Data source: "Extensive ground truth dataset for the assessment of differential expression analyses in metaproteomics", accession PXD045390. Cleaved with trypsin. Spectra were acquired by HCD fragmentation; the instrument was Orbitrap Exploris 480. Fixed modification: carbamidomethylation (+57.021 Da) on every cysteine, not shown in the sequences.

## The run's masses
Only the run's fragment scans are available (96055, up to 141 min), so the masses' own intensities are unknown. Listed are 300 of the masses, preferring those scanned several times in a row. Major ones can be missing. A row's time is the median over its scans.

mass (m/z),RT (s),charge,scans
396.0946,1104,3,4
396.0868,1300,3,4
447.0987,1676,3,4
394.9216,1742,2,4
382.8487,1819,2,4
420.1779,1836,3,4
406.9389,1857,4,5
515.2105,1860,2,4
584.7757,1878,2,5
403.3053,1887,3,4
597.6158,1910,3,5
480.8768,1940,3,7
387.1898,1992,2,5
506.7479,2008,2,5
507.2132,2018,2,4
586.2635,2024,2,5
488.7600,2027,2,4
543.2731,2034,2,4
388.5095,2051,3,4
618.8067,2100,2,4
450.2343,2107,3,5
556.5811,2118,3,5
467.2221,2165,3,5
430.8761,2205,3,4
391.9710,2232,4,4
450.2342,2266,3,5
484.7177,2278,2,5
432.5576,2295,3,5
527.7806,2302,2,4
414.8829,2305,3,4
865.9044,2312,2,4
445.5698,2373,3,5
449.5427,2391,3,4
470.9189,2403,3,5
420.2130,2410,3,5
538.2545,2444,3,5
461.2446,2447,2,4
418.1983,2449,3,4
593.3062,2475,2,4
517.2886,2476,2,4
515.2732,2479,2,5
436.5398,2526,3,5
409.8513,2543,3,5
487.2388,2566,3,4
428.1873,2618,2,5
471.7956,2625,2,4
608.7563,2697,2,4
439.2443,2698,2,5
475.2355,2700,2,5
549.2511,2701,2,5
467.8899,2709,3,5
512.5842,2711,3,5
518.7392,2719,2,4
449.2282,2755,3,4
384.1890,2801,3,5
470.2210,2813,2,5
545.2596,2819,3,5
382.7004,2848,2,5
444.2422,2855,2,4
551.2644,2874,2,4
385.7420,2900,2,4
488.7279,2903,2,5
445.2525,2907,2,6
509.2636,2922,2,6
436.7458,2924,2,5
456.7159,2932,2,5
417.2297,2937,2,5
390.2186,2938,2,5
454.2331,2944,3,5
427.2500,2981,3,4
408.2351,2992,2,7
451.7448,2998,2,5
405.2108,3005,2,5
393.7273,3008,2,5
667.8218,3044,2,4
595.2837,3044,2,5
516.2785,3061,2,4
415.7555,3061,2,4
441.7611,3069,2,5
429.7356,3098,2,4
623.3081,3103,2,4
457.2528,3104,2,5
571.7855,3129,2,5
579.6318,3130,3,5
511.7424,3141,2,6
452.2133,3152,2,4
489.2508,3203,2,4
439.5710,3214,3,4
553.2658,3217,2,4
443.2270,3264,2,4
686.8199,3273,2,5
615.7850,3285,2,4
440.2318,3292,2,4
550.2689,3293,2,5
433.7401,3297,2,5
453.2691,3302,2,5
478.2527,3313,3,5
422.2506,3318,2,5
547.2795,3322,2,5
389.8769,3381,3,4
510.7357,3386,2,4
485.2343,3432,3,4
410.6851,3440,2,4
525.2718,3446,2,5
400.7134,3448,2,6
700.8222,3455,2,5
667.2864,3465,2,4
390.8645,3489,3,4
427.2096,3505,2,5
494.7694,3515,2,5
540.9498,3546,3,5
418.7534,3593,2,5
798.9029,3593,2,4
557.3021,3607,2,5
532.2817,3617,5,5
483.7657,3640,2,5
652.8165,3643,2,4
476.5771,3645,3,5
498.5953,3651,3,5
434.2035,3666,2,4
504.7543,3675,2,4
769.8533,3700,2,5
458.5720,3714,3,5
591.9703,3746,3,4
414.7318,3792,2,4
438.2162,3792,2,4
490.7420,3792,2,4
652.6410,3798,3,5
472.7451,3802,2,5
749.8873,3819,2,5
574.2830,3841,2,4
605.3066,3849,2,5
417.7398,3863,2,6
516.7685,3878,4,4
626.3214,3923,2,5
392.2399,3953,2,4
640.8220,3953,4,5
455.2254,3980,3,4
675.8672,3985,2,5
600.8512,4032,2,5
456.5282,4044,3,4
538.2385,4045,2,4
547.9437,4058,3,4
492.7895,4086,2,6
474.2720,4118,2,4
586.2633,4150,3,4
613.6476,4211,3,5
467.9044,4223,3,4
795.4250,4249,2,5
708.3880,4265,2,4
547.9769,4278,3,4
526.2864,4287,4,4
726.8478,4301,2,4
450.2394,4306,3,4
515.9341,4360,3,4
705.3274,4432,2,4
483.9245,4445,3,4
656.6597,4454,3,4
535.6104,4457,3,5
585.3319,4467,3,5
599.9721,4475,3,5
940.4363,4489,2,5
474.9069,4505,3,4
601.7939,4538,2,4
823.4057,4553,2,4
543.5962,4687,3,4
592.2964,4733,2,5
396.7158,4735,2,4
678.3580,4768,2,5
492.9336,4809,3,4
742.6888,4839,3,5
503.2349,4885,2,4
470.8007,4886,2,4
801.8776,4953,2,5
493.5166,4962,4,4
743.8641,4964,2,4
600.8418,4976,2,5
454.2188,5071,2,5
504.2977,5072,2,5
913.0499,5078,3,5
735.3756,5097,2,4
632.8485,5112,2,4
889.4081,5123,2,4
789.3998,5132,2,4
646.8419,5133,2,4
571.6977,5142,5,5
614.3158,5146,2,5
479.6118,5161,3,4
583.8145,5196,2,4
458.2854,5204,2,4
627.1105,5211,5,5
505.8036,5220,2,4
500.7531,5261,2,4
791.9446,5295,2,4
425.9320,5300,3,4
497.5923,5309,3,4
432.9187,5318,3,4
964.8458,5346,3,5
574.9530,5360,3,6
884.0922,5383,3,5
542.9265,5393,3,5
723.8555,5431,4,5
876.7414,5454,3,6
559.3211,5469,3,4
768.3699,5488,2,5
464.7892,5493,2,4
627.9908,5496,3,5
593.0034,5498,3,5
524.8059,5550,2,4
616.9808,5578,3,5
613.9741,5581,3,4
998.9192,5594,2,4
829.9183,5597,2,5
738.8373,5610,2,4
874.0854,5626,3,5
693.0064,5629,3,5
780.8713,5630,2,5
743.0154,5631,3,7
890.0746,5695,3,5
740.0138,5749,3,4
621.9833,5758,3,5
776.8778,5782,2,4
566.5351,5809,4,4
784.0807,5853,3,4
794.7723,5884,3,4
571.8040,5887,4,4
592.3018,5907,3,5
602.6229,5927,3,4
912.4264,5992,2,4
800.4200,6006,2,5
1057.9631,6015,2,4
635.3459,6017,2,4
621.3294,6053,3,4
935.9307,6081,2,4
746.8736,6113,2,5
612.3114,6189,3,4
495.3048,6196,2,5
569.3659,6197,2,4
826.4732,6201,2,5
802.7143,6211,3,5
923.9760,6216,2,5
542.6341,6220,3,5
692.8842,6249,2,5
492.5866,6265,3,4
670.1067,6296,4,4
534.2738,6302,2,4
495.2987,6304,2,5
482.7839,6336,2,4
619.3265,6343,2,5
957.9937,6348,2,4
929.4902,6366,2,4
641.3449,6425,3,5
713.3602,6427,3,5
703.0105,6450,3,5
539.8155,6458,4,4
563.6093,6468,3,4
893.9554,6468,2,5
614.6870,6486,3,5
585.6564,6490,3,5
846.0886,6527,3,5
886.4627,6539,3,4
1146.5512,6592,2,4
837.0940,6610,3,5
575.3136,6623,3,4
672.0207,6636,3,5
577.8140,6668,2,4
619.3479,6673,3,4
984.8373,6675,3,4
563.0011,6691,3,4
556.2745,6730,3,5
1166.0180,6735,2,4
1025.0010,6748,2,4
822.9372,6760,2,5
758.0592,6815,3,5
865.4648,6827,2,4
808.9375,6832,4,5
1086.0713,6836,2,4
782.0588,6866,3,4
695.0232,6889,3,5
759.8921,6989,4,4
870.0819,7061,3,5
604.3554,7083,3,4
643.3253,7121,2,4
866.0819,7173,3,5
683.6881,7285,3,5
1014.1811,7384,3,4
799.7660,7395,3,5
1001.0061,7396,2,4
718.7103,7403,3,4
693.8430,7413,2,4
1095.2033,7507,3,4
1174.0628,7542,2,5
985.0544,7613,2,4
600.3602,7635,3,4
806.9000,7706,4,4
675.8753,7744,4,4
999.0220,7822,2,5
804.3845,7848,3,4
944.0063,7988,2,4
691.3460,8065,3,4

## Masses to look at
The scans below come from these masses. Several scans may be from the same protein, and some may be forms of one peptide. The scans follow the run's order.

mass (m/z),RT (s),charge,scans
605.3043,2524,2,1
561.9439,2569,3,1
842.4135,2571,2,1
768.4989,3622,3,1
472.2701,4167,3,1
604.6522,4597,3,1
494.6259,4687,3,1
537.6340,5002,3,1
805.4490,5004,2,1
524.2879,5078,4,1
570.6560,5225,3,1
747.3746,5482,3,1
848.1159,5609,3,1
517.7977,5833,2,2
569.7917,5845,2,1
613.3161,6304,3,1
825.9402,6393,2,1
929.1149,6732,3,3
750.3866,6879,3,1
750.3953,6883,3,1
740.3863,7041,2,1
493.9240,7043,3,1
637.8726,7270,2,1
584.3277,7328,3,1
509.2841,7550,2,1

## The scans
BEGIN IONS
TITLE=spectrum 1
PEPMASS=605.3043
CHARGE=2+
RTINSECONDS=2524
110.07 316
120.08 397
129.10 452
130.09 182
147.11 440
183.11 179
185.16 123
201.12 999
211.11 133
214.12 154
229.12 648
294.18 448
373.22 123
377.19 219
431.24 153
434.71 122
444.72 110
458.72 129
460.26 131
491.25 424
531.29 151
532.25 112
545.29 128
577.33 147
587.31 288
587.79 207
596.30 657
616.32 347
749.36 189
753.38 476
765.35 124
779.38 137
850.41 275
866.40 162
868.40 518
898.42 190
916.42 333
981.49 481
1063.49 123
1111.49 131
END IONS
Fragment assignments: no assignments
ID: no peptide assigned
Several fragments fit a peptide of similar m/z: VGGM(ox)TSMASPTR/2 at m/z 605.78, with b3 214.12, y3 373.22, y7 749.36, y8 850.41, y11 1111.49

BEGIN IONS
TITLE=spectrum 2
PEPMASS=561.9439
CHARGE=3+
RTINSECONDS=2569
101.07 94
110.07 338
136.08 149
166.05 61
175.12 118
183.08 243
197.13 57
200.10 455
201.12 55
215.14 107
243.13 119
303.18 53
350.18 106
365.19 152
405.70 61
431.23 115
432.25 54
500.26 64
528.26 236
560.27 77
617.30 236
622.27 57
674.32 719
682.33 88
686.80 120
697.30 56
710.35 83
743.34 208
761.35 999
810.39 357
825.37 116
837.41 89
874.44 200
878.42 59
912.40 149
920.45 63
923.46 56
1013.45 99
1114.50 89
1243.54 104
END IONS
Fragment assignments:
- y1, 175.12
- y2, 303.18
- y3, 431.23
- y4, 560.27
- y5, 617.30
- y6, 674.32
- y7, 761.35
- y8, 874.44
- b3, 365.19
- b4, 528.26
- b6, 682.33
- b7, 810.39
- b7++, 405.70
- b8, 923.46
- y7-H2O, 743.34
- a4, 500.26
- int. LS, 201.12
- Q immonium, 101.07
- H immonium, 110.07
- Y immonium, 136.08
ID: LNHYPGQLSGGEQQR, probability 0.99
Protein: ATP-binding component of ABC transporter (RL4530, Q1MAM4, Rhizobium johnstonii)
Probably mixed in: AQIEETTSDYDREK/3 at m/z 562.26, with b2 200.10, y3 432.25, y6 825.37, y7 912.40, y8 1013.45, y9 1114.50, y10 1243.54

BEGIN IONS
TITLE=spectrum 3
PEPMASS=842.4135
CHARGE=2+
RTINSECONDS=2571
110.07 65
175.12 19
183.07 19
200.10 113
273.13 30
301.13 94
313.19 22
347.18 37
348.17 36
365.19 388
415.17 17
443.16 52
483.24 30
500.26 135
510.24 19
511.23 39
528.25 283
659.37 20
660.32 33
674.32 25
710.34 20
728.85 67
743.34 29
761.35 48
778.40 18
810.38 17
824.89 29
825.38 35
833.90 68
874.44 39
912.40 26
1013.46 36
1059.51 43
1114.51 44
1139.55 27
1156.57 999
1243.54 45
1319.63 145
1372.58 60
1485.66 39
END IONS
Same neutral mass as scan 2, at another charge and at about the same time. Shared peaks include that scan's b3, b4, b7, y1, y6, y7 and y8.
Fragment assignments:
- y1, 175.12
- y6, 674.32
- y7, 761.35
- y8, 874.44
- y10, 1059.51
- y11, 1156.57
- y12, 1319.63
- y12++, 660.32
- y13++, 728.85
- b3, 365.19
- b4, 528.25
- b7, 810.38
- y7-H2O, 743.34
- y11-NH3, 1139.55
- b3-H2O, 347.18
- b3-NH3, 348.17
- b4-H2O, 510.24
- b4-NH3, 511.23
- a4, 500.26
- prec-NH3++, 833.90
- int. HY-CO, 273.13
- int. HY, 301.13
- int. NHY, 415.17
- H immonium, 110.07
ID: LNHYPGQLSGGEQQR, probability 0.99
Protein: ATP-binding component of ABC transporter (RL4530, Q1MAM4, Rhizobium johnstonii)
Probably mixed in: AQIEETTSDYDREK/2 at m/z 842.88, with b2 200.10, b3 313.19, y5 710.34, y6 825.38, y7 912.40, y10 1243.54, y11 1372.58, y12 1485.66

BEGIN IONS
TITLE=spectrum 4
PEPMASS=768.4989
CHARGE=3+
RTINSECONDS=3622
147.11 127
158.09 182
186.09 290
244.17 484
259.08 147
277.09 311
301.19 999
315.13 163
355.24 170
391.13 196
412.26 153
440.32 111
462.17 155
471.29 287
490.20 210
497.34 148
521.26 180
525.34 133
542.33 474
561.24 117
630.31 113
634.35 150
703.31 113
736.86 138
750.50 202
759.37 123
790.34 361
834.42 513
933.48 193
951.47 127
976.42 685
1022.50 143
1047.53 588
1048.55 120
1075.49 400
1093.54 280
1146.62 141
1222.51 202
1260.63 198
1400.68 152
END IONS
Fragment assignments: no assignments
ID: unknown
Several fragments fit a peptide of similar m/z: NAEM(ox)VWCQEEPK/2 at m/z 768.83, with y1 147.11, b2 186.09, y2 244.17, b3 315.13, b5 561.24, y5 630.31, y6 790.34, y7 976.42, y8 1075.49

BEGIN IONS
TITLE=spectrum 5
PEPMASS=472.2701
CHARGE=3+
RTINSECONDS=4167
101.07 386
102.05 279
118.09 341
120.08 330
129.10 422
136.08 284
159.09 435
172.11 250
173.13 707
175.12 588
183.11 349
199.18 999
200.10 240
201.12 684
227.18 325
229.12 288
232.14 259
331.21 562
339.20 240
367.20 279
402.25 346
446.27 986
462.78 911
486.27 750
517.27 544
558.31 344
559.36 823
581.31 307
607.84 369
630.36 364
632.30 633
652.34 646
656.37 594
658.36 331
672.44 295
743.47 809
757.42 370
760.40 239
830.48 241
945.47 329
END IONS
Fragment assignments:
- y1, 175.12
- y3, 331.21
- y5, 517.27
- y7, 760.40
- y10++, 558.31
- y11++, 607.84
- y12++, 658.36
- b2, 201.12
- b2-H2O, 183.11
- a2, 173.13
- E immonium, 102.05
ID: VTVLELDKADGVR, probability 0.95
Protein: Peptide deformylase-like (def2, Q1MG83, Rhizobium johnstonii)
Probably mixed in: QAALIALSR/2 at m/z 471.79, with b2 200.10, y4 446.27, y5 559.36, y6 672.44, y7 743.47

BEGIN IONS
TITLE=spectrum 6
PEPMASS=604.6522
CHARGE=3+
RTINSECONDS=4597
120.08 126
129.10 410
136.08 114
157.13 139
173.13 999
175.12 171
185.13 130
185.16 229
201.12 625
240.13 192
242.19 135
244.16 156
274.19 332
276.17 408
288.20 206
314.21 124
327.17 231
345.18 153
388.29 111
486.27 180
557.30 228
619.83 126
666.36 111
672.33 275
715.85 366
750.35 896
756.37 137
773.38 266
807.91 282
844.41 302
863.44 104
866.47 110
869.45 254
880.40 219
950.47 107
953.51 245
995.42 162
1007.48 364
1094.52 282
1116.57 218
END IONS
Fragment assignments:
- y1, 175.12
- y2, 274.19
- y4, 486.27
- y5, 557.30
- y6, 672.33
- y7, 773.38
- y8, 844.41
- b7, 756.37
- b8, 869.45
- b2-H2O, 240.13
ID: EKPCGIALVATDAPDVR, probability 0.99
Protein: LacI family transcriptional regulator (RL4178, Q1MBL6, Rhizobium johnstonii)
Probably mixed in: SIIAGEQYSTVFKDTR/3 at m/z 605.65, with b2 201.12, y2 276.17, b3 314.21, y5 666.36, y7 866.47, y8 953.51, y9 1116.57

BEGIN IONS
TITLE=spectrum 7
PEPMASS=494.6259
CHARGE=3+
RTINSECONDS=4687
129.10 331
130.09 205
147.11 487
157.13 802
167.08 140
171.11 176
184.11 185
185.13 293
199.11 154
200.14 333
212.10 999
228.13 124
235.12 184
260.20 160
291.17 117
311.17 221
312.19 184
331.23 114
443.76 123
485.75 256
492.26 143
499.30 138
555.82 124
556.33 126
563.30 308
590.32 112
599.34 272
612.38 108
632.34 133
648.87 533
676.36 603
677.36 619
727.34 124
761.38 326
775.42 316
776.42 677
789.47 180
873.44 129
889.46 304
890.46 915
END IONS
Fragment assignments: no assignments
ID: no reliable match

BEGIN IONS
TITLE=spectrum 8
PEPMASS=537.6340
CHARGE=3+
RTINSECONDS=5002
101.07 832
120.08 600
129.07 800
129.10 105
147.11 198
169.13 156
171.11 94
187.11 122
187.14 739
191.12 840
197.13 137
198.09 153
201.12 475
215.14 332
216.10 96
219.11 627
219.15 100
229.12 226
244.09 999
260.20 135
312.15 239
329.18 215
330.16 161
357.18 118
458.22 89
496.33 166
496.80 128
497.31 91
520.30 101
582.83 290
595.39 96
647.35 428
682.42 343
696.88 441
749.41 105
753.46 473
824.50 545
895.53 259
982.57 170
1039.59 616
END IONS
Fragment assignments:
- y1, 147.11
- y2, 260.20
- y4, 496.33
- y5, 595.39
- y6, 682.42
- y7, 753.46
- y8, 824.50
- y9, 895.53
- y10, 982.57
- y11, 1039.59
- y11++, 520.30
- b2, 129.07
- b3, 244.09
- b4, 357.18
- b5, 458.22
- y1-H2O, 129.10
- a2, 101.07
- a3, 216.10
- a4, 329.18
- int. LG, 171.11
- int. SV, 187.11
- int. LT-CO, 187.14
- int. LT-H2O, 197.13
- int. DL-CO, 201.12
- int. LT, 215.14
- int. DL, 229.12
- int. DLT-H2O, 312.15
- int. DLT, 330.16
ID: GADLTLGSAAASVHVLK picked at isotope +1, probability 0.99
Protein: ATP-binding component of ABC transporter (RL4530, Q1MAM4, Rhizobium johnstonii)

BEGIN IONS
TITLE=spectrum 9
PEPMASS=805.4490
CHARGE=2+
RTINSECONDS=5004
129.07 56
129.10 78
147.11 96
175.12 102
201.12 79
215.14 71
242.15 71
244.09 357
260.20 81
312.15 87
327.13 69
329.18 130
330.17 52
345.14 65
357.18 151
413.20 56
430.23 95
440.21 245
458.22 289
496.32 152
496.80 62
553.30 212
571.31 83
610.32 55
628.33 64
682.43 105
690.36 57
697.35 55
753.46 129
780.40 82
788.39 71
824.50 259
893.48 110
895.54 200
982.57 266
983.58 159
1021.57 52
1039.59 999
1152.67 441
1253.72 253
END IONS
Fragment assignments:
- y1, 147.11
- y2, 260.20
- y4, 496.32
- y6, 682.43
- y7, 753.46
- y8, 824.50
- y9, 895.54
- y10, 982.57
- y11, 1039.59
- y12, 1152.67
- y13, 1253.72
- b2, 129.07
- b3, 244.09
- b4, 357.18
- b5, 458.22
- b6, 571.31
- b7, 628.33
- y1-H2O, 129.10
- y11-H2O, 1021.57
- b5-H2O, 440.21
- b6-H2O, 553.30
- b7-H2O, 610.32
- b8-H2O, 697.35
- a4, 329.18
- a5, 430.23
- int. LT, 215.14
- int. DLT-H2O, 312.15
- int. DLT, 330.17
ID: GADLTLGSAAASVHVLK, probability 0.99
Protein: ATP-binding component of ABC transporter (RL4530, Q1MAM4, Rhizobium johnstonii)

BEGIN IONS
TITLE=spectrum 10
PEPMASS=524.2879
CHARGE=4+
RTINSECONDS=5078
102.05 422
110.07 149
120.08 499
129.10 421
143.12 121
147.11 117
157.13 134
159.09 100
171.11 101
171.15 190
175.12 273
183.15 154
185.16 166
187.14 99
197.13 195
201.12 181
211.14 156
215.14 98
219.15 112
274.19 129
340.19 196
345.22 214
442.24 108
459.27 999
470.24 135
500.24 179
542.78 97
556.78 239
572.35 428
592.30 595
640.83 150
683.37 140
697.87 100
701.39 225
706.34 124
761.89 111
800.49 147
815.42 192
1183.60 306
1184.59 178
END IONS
Fragment assignments:
- y1, 175.12
- y2, 274.19
- y3, 345.22
- y4, 459.27
- y5, 572.35
- y6, 701.39
- b9++, 500.24
- b10++, 556.78
- b11, 1183.60
- b11++, 592.30
- b12++, 640.83
- b14++, 761.89
- y4-NH3, 442.24
- a2, 171.15
- int. AV-CO, 143.12
- int. AV, 171.11
- int. PL-CO, 183.15
- int. PL, 211.14
- int. PLE, 340.19
- E immonium, 102.05
- H immonium, 110.07
- W immonium, 159.09
ID: VVWHPGGHEIAPLEINAVR, probability 0.99
Protein: Dienelactone hydrolase domain-containing protein (RL3671, Q1MD19, Rhizobium johnstonii)

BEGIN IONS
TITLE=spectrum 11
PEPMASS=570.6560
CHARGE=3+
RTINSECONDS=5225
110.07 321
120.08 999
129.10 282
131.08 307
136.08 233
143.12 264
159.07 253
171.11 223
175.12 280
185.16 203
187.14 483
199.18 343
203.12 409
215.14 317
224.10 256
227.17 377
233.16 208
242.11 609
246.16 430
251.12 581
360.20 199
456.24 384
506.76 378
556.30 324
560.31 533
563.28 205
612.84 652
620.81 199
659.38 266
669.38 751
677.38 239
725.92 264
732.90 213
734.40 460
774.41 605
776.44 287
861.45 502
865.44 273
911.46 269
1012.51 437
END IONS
Fragment assignments:
- y1, 175.12
- y3, 360.20
- y5, 560.31
- y6, 659.38
- y7, 774.41
- y8, 911.46
- y8++, 456.24
- y9, 1012.51
- y9++, 506.76
- y10++, 556.30
- y11++, 612.84
- y12++, 669.38
- y13++, 725.92
- y14++, 776.44
- b2, 159.07
- b3-H2O, 242.11
- a2, 131.08
- int. TL-CO, 187.14
- int. LL-CO, 199.18
- int. TL, 215.14
- int. LL, 227.17
- H immonium, 110.07
ID: GTTLLLVTHDVSLANR, probability 0.99
Protein: ATP-binding component of ABC transporter (RL4530, Q1MAM4, Rhizobium johnstonii)

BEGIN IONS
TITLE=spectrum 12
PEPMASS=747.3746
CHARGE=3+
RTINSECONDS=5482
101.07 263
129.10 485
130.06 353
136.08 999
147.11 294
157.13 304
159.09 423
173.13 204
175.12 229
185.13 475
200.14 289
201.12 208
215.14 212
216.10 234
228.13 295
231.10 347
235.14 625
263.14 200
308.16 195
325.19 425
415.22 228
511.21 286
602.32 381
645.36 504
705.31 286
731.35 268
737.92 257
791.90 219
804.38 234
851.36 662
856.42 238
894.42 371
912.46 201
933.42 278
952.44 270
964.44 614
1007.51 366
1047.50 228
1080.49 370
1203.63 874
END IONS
Fragment assignments:
- y1, 175.12
- y6, 731.35
- y7, 894.42
- y8, 1007.51
- y10, 1203.63
- y10++, 602.32
- y14++, 856.42
- b2, 185.13
- b4, 415.22
- a2, 157.13
- Y immonium, 136.08
ID: LATEIEYSQ(deam)PVLYSHFANR picked at isotope +1, probability 0.55; alternatively LATEIEYSQPVLYSHFANR picked at isotope +2, probability 0.30
A deamidated peptide is hard to tell from a heavier isotope of the unmodified one.
Protein: TetR family transcriptional regulator (RL1217, Q1MJZ7, Rhizobium johnstonii)

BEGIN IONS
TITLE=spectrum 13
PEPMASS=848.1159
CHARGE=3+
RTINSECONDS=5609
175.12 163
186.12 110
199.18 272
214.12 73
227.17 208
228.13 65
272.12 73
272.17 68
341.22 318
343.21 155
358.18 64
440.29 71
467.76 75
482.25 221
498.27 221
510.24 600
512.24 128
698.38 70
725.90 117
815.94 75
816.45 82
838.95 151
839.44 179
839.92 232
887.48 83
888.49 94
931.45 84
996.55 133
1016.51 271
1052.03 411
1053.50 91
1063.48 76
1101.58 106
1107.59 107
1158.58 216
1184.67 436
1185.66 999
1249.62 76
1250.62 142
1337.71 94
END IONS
Fragment assignments:
- y4, 512.24
- y9, 1053.50
- y16++, 931.45
- y18++, 1016.51
- y19++, 1052.03
- y20++, 1101.58
- y21++, 1158.58
- b2, 227.17
- b3, 341.22
- b4, 440.29
- a2, 199.18
- int. VAG, 228.13
ID: ILNVAGIVRPQDVNADNQISYDK, probability 0.90
Protein: Flagellar L-ring protein (flgH, Q1MLE5, Rhizobium johnstonii)

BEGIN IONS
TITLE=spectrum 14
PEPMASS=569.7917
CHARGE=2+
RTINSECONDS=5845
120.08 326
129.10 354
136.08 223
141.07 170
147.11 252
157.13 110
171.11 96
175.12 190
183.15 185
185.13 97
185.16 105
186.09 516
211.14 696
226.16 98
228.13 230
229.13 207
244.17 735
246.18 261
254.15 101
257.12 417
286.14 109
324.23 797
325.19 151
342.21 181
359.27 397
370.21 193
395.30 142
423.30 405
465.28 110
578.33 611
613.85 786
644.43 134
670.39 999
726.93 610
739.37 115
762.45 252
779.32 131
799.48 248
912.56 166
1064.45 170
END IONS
Fragment assignments: no assignments
ID: no peptide assigned

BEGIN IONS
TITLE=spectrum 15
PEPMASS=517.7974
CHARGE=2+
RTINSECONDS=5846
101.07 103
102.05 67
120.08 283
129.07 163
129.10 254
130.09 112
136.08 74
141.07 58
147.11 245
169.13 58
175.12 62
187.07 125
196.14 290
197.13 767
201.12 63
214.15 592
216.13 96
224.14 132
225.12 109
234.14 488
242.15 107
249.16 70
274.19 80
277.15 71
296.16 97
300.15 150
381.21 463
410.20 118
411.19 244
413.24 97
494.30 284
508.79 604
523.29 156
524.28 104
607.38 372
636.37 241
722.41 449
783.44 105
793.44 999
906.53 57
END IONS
Fragment assignments:
- y1, 147.11
- y2, 234.14
- y3, 381.21
- y4, 494.30
- y5, 607.38
- y6, 722.41
- y7, 793.44
- y8, 906.53
- b2, 242.15
- y1-H2O, 129.10
- y1-NH3, 130.09
- y2-H2O, 216.13
- b2-H2O, 224.14
- b2-NH3, 225.12
- b3-NH3, 296.16
- b4-H2O, 410.20
- b4-NH3, 411.19
- b5-H2O, 523.29
- b6-H2O, 636.37
- b7-H2O, 783.44
- a1, 101.07
- a2, 214.15
- prec-H2O++, 508.79
- int. AD, 187.07
- int. IAD, 300.15
- int. IADL, 413.24
- F immonium, 120.08
ID: QIADLLFSK, probability 0.99
Protein: ATP-binding component of ABC transporter (RL4530, Q1MAM4, Rhizobium johnstonii)

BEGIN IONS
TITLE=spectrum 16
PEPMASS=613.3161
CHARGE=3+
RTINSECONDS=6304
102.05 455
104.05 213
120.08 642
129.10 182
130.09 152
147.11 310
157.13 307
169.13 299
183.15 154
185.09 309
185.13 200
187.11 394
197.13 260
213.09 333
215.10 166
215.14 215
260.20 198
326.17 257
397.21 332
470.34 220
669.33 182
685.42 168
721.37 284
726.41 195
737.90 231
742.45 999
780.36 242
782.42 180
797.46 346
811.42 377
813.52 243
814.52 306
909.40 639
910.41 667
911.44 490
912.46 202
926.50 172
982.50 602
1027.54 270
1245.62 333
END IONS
Fragment assignments:
- y1, 147.11
- y2, 260.20
- y6, 726.41
- y7, 797.46
- y8, 926.50
- y9, 1027.54
- y11, 1245.62
- y13++, 721.37
- b2, 213.09
- b3, 326.17
- b4, 397.21
- b9, 912.46
- y1-H2O, 129.10
- y1-NH3, 130.09
- a2, 185.09
- E immonium, 102.05
- M immonium, 104.05
ID: DPIAPVSMTEALSEHLK, probability 0.99
Protein: Dienelactone hydrolase domain-containing protein (RL3671, Q1MD19, Rhizobium johnstonii)

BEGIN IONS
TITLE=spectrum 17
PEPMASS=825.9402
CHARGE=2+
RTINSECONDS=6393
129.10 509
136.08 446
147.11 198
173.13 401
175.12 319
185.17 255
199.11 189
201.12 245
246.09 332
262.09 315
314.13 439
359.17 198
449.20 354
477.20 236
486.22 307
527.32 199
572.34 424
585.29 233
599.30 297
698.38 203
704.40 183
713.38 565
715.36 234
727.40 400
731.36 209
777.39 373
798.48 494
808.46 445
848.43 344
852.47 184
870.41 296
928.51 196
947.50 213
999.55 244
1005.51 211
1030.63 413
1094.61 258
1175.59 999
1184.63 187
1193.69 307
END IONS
Fragment assignments: no assignments
ID: no confident match

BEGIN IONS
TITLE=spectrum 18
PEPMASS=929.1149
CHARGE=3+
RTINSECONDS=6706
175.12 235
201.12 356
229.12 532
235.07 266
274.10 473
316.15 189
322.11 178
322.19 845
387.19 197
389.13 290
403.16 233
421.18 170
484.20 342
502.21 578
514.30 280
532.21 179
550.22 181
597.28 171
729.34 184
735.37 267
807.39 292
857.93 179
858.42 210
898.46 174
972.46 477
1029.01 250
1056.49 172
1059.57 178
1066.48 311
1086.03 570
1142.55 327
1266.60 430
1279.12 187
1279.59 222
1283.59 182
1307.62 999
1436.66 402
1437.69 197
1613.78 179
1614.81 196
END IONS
Fragment assignments:
- y1, 175.12
- y2, 322.19
- y6, 735.37
- y9, 1066.48
- y11, 1266.60
- y14, 1613.78
- y14++, 807.39
- y15++, 857.93
- y17++, 972.46
- y18++, 1029.01
- y19++, 1086.03
- y20++, 1142.55
- y23++, 1279.12
- b2, 229.12
- b3, 316.15
- b5, 502.21
- b7, 729.34
- b5-H2O, 484.20
- b6-H2O, 597.28
- a2, 201.12
- int. SGE, 274.10
- int. SGEI, 387.19
- int. DSGE, 389.13
- y15++ isotope, 858.42
ID: LDSGEININDTPLHSLSEDQVADFR, probability 0.99
Protein: ATP-binding component of ABC transporter (RL4530, Q1MAM4, Rhizobium johnstonii)

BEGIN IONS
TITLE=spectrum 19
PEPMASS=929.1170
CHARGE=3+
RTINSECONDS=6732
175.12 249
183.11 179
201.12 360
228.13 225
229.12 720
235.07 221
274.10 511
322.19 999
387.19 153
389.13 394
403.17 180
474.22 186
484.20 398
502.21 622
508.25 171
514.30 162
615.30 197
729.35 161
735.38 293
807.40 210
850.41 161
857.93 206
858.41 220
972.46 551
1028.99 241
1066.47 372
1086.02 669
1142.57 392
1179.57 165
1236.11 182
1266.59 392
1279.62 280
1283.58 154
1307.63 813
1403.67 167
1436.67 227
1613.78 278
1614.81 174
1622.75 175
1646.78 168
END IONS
Same precursor as scan 18 and at about the same time. Shared peaks include scan 18's y11, y14, y14++, y15++, y17++, y18++, y19++ and y20++.
Fragment assignments:
- y1, 175.12
- y2, 322.19
- y4, 508.25
- y6, 735.38
- y7, 850.41
- y9, 1066.47
- y10, 1179.57
- y11, 1266.59
- y12, 1403.67
- y14, 1613.78
- y14++, 807.40
- y15++, 857.93
- y17++, 972.46
- y18++, 1028.99
- y19++, 1086.02
- y20++, 1142.57
- b2, 229.12
- b5, 502.21
- b6, 615.30
- b7, 729.35
- b5-H2O, 484.20
- a2, 201.12
- a5, 474.22
- int. IN, 228.13
- int. SGE, 274.10
- int. SGEI, 387.19
- int. DSGE, 389.13
ID: LDSGEININDTPLHSLSEDQVADFR, probability 0.99
Protein: ATP-binding component of ABC transporter (RL4530, Q1MAM4, Rhizobium johnstonii)

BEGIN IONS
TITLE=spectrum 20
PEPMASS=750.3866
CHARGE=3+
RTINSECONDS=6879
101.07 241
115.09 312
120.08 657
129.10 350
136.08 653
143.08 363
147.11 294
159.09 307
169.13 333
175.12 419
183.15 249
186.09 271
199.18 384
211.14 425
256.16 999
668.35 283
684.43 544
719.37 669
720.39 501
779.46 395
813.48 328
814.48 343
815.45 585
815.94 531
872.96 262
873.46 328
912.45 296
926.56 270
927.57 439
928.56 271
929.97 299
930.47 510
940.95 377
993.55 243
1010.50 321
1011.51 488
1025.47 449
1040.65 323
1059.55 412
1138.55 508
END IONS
Fragment assignments:
- y1, 175.12
- y6, 668.35
- y9, 1025.47
- y10, 1138.55
- y13++, 719.37
- y17++, 940.95
- b2, 143.08
- b3, 256.16
- a2, 115.09
- Q immonium, 101.07
ID: AALIDNTIDAILNQDAGHEVR, probability 0.85; alternatively AALLDNTIDAILNQDAGHEVR, probability 0.05
I/L variants: identical fragment masses.
Protein: LacI family transcriptional regulator (RL4178, Q1MBL6, Rhizobium johnstonii)

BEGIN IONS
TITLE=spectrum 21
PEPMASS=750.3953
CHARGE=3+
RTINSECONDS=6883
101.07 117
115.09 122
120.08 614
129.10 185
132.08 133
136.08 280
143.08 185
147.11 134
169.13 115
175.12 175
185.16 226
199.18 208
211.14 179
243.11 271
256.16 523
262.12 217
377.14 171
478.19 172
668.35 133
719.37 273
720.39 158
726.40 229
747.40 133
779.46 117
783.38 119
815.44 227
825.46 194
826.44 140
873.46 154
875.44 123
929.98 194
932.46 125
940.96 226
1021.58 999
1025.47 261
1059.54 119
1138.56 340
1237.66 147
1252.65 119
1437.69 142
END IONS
Same precursor as scan 20 and at about the same time. The peaks in common include scan 20's b2, b3, y1, y6, y9, y10, y13++ and y17++.
Fragment assignments:
- y1, 175.12
- y6, 668.35
- y7, 783.38
- y9, 1025.47
- y10, 1138.56
- y13, 1437.69
- y13++, 719.37
- y15++, 826.44
- y17++, 940.96
- b2, 143.08
- b3, 256.16
- y17-NH3++, 932.46
- a2, 115.09
- Q immonium, 101.07
ID: AALIDNTIDAILNQDAGHEVR, probability 0.85; alternatively AALLDNTIDAILNQDAGHEVR, probability 0.05
I/L variants: identical fragment masses.
Protein: LacI family transcriptional regulator (RL4178, Q1MBL6, Rhizobium johnstonii)
Probably mixed in: FNDTPVVTFGVFR/2 at m/z 749.89, with b2 262.12, b3 377.14, b4 478.19, y6 726.40, y7 825.46, y9 1021.58, y11 1237.66

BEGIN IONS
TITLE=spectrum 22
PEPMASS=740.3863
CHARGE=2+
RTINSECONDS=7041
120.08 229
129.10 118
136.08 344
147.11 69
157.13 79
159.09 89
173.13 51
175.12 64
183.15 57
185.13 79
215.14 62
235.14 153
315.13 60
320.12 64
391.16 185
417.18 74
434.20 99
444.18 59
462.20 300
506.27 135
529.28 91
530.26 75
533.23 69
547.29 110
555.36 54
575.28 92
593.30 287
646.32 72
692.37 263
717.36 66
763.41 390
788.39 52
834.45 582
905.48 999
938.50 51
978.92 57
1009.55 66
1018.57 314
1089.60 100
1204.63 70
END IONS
Fragment assignments:
- y1, 175.12
- y4, 506.27
- y5, 593.30
- y6, 692.37
- y7, 763.41
- y8, 834.45
- y9, 905.48
- y10, 1018.57
- y11, 1089.60
- y12, 1204.63
- b4, 391.16
- b5, 462.20
- b6, 575.28
- b7, 646.32
- b8, 717.36
- b9, 788.39
- b5-H2O, 444.18
- a5, 434.20
- int. AI-CO, 157.13
- int. AI, 185.13
- int. GFD, 320.12
- F immonium, 120.08
ID: AGFDAIAAAVSPFSR, probability 0.99
Protein: TetR family transcriptional regulator (RL1217, Q1MJZ7, Rhizobium johnstonii)

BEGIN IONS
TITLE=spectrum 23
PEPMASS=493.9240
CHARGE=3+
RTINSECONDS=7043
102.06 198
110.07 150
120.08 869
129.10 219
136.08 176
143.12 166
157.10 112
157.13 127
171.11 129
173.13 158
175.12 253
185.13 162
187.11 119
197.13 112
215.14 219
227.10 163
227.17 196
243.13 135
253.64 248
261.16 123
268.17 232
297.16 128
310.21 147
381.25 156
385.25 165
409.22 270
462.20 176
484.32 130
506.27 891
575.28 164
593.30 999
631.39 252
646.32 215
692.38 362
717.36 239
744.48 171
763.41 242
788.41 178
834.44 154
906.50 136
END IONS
The same neutral mass as scan 22, in a different charge state and at about the same time. Recurring here: that scan's b7, b8, y1, y4, y5, y6, y7 and y8.
Fragment assignments:
- y1, 175.12
- y3, 409.22
- y4, 506.27
- y4++, 253.64
- y5, 593.30
- y5++, 297.16
- y6, 692.38
- y7, 763.41
- y8, 834.44
- b5, 462.20
- b6, 575.28
- b7, 646.32
- b8, 717.36
- int. AV-CO, 143.12
- int. AI-CO, 157.13
- int. AV, 171.11
- int. AI, 185.13
- int. VS, 187.11
- F immonium, 120.08
ID: AGFDAIAAAVSPFSR, probability 0.99
Protein: TetR family transcriptional regulator (RL1217, Q1MJZ7, Rhizobium johnstonii)

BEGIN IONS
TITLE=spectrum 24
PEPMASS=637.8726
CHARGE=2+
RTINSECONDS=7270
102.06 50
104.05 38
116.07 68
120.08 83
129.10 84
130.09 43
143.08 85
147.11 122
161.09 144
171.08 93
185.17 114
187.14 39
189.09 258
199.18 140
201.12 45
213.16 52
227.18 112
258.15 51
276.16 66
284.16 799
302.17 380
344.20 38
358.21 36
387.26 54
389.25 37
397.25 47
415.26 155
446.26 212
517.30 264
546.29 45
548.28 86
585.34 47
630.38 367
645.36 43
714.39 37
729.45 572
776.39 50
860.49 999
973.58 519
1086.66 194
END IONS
Fragment assignments:
- y1, 147.11
- y2, 276.16
- y4, 446.26
- y5, 517.30
- y6, 630.38
- y7, 729.45
- y8, 860.49
- y9, 973.58
- y10, 1086.66
- b2, 189.09
- b3, 302.17
- b4, 415.26
- b5, 546.29
- y1-H2O, 129.10
- y1-NH3, 130.09
- y2-H2O, 258.15
- b2-H2O, 171.08
- b3-H2O, 284.16
- b4-H2O, 397.25
- a2, 161.09
- a4, 387.26
- int. VL-CO, 185.17
- int. LL-CO, 199.18
- int. VL, 213.16
- int. LL, 227.18
- int. LMV, 344.20
- int. LLM, 358.21
- E immonium, 102.06
- M immonium, 104.05
ID: STLLMVLAGLEK, probability 0.99
Protein: ATP-binding component of ABC transporter (RL4530, Q1MAM4, Rhizobium johnstonii)

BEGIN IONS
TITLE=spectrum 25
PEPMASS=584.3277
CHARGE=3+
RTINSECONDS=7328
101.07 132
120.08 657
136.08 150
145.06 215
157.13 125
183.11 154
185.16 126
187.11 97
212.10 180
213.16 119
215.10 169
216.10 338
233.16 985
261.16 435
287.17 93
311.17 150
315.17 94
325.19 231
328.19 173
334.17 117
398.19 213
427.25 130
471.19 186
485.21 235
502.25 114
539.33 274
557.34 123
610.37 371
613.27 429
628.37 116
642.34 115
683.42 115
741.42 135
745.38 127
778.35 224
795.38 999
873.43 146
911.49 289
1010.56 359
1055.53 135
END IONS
Fragment assignments: no assignments
ID: none found

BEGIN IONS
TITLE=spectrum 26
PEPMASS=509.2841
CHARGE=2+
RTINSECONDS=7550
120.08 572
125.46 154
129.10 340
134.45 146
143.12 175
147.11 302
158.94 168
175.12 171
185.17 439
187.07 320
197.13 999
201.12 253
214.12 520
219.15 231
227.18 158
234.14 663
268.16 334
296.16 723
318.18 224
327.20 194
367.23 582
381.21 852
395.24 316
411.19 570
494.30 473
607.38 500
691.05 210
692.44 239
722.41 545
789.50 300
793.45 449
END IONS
Compared with scan 15, this peptide measures about 17.03 Da lighter. Recurring here: that scan's y1, y2, y3, y4, y5, y6 and y7.
Fragment assignments:
- y1, 147.11
- y2, 234.14
- y3, 381.21
- y4, 494.30
- y5, 607.38
- y6, 722.41
- y7, 793.45
- b3, 296.16
- b4, 411.19
- y1-H2O, 129.10
- a2, 197.13
- a3, 268.16
- int. AD, 187.07
- int. LL, 227.18
- F immonium, 120.08
ID: (pyro)-QIADLLFSK, probability 0.99
Protein: ATP-binding component of ABC transporter (RL4530, Q1MAM4, Rhizobium johnstonii)

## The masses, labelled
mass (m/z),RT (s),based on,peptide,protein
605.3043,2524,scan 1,unknown,-
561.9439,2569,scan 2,LNHYPGQLSGGEQQR,ATP-binding component of ABC transporter (Q1MAM4)
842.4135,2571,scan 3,LNHYPGQLSGGEQQR,ATP-binding component of ABC transporter (Q1MAM4)
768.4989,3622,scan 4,unknown,-
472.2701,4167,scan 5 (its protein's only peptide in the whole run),VTVLELDKADGVR,def2 (rests on one peptide)
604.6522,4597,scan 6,EKPCGIALVATDAPDVR,LacI family transcriptional regulator (Q1MBL6)
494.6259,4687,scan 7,unknown,-
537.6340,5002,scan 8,GADLTLGSAAASVHVLK picked at isotope +1,ATP-binding component of ABC transporter (Q1MAM4)
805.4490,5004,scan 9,GADLTLGSAAASVHVLK,ATP-binding component of ABC transporter (Q1MAM4)
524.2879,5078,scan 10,VVWHPGGHEIAPLEINAVR,Dienelactone hydrolase domain-containing protein (Q1MD19)
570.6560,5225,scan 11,GTTLLLVTHDVSLANR,ATP-binding component of ABC transporter (Q1MAM4)
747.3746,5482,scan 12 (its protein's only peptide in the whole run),LATEIEYSQ(deam)PVLYSHFANR picked at isotope +1 (uncertain),TetR family transcriptional regulator (Q1MJZ7) (rests on one peptide)
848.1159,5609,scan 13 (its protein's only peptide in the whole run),ILNVAGIVRPQDVNADNQISYDK,flgH (rests on one peptide)
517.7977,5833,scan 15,QIADLLFSK,ATP-binding component of ABC transporter (Q1MAM4)
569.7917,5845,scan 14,unknown,-
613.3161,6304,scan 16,DPIAPVSMTEALSEHLK,Dienelactone hydrolase domain-containing protein (Q1MD19)
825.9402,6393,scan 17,unknown,-
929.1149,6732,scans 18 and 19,LDSGEININDTPLHSLSEDQVADFR,ATP-binding component of ABC transporter (Q1MAM4)
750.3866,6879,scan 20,AALIDNTIDAILNQDAGHEVR,LacI family transcriptional regulator (Q1MBL6)
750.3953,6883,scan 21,AALIDNTIDAILNQDAGHEVR,LacI family transcriptional regulator (Q1MBL6)
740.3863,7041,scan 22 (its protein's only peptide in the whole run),AGFDAIAAAVSPFSR,TetR family transcriptional regulator (Q1MJZ7) (rests on one peptide)
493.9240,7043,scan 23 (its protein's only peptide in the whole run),AGFDAIAAAVSPFSR,TetR family transcriptional regulator (Q1MJZ7) (rests on one peptide)
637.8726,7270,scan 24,STLLMVLAGLEK,ATP-binding component of ABC transporter (Q1MAM4)
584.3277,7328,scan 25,unknown,-
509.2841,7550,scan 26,(pyro)-QIADLLFSK,ATP-binding component of ABC transporter (Q1MAM4)

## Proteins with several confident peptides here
- Scans 2, 3, 8, 9, 11, 15, 18, 19, 24 and 26: 6 peptides of ATP-binding component of ABC transporter (RL4530, Q1MAM4, Rhizobium johnstonii). These scans cover residues 10-26, 49-85, 137-151, 181-189 and 194-209 of its 235 residues.
- Scans 6, 20 and 21: 2 peptides of LacI family transcriptional regulator (RL4178, Q1MBL6, Rhizobium johnstonii). These scans cover residues 120-136 and 288-308 of its 341 residues.
- Scans 10 and 16: 2 peptides of Dienelactone hydrolase domain-containing protein (RL3671, Q1MD19, Rhizobium johnstonii). These scans cover residues 153-169 and 177-195 of its 201 residues.
- Scans 12, 22 and 23: 2 peptides of TetR family transcriptional regulator (RL1217, Q1MJZ7, Rhizobium johnstonii). These scans cover residues 41-59 and 133-147 of its 202 residues.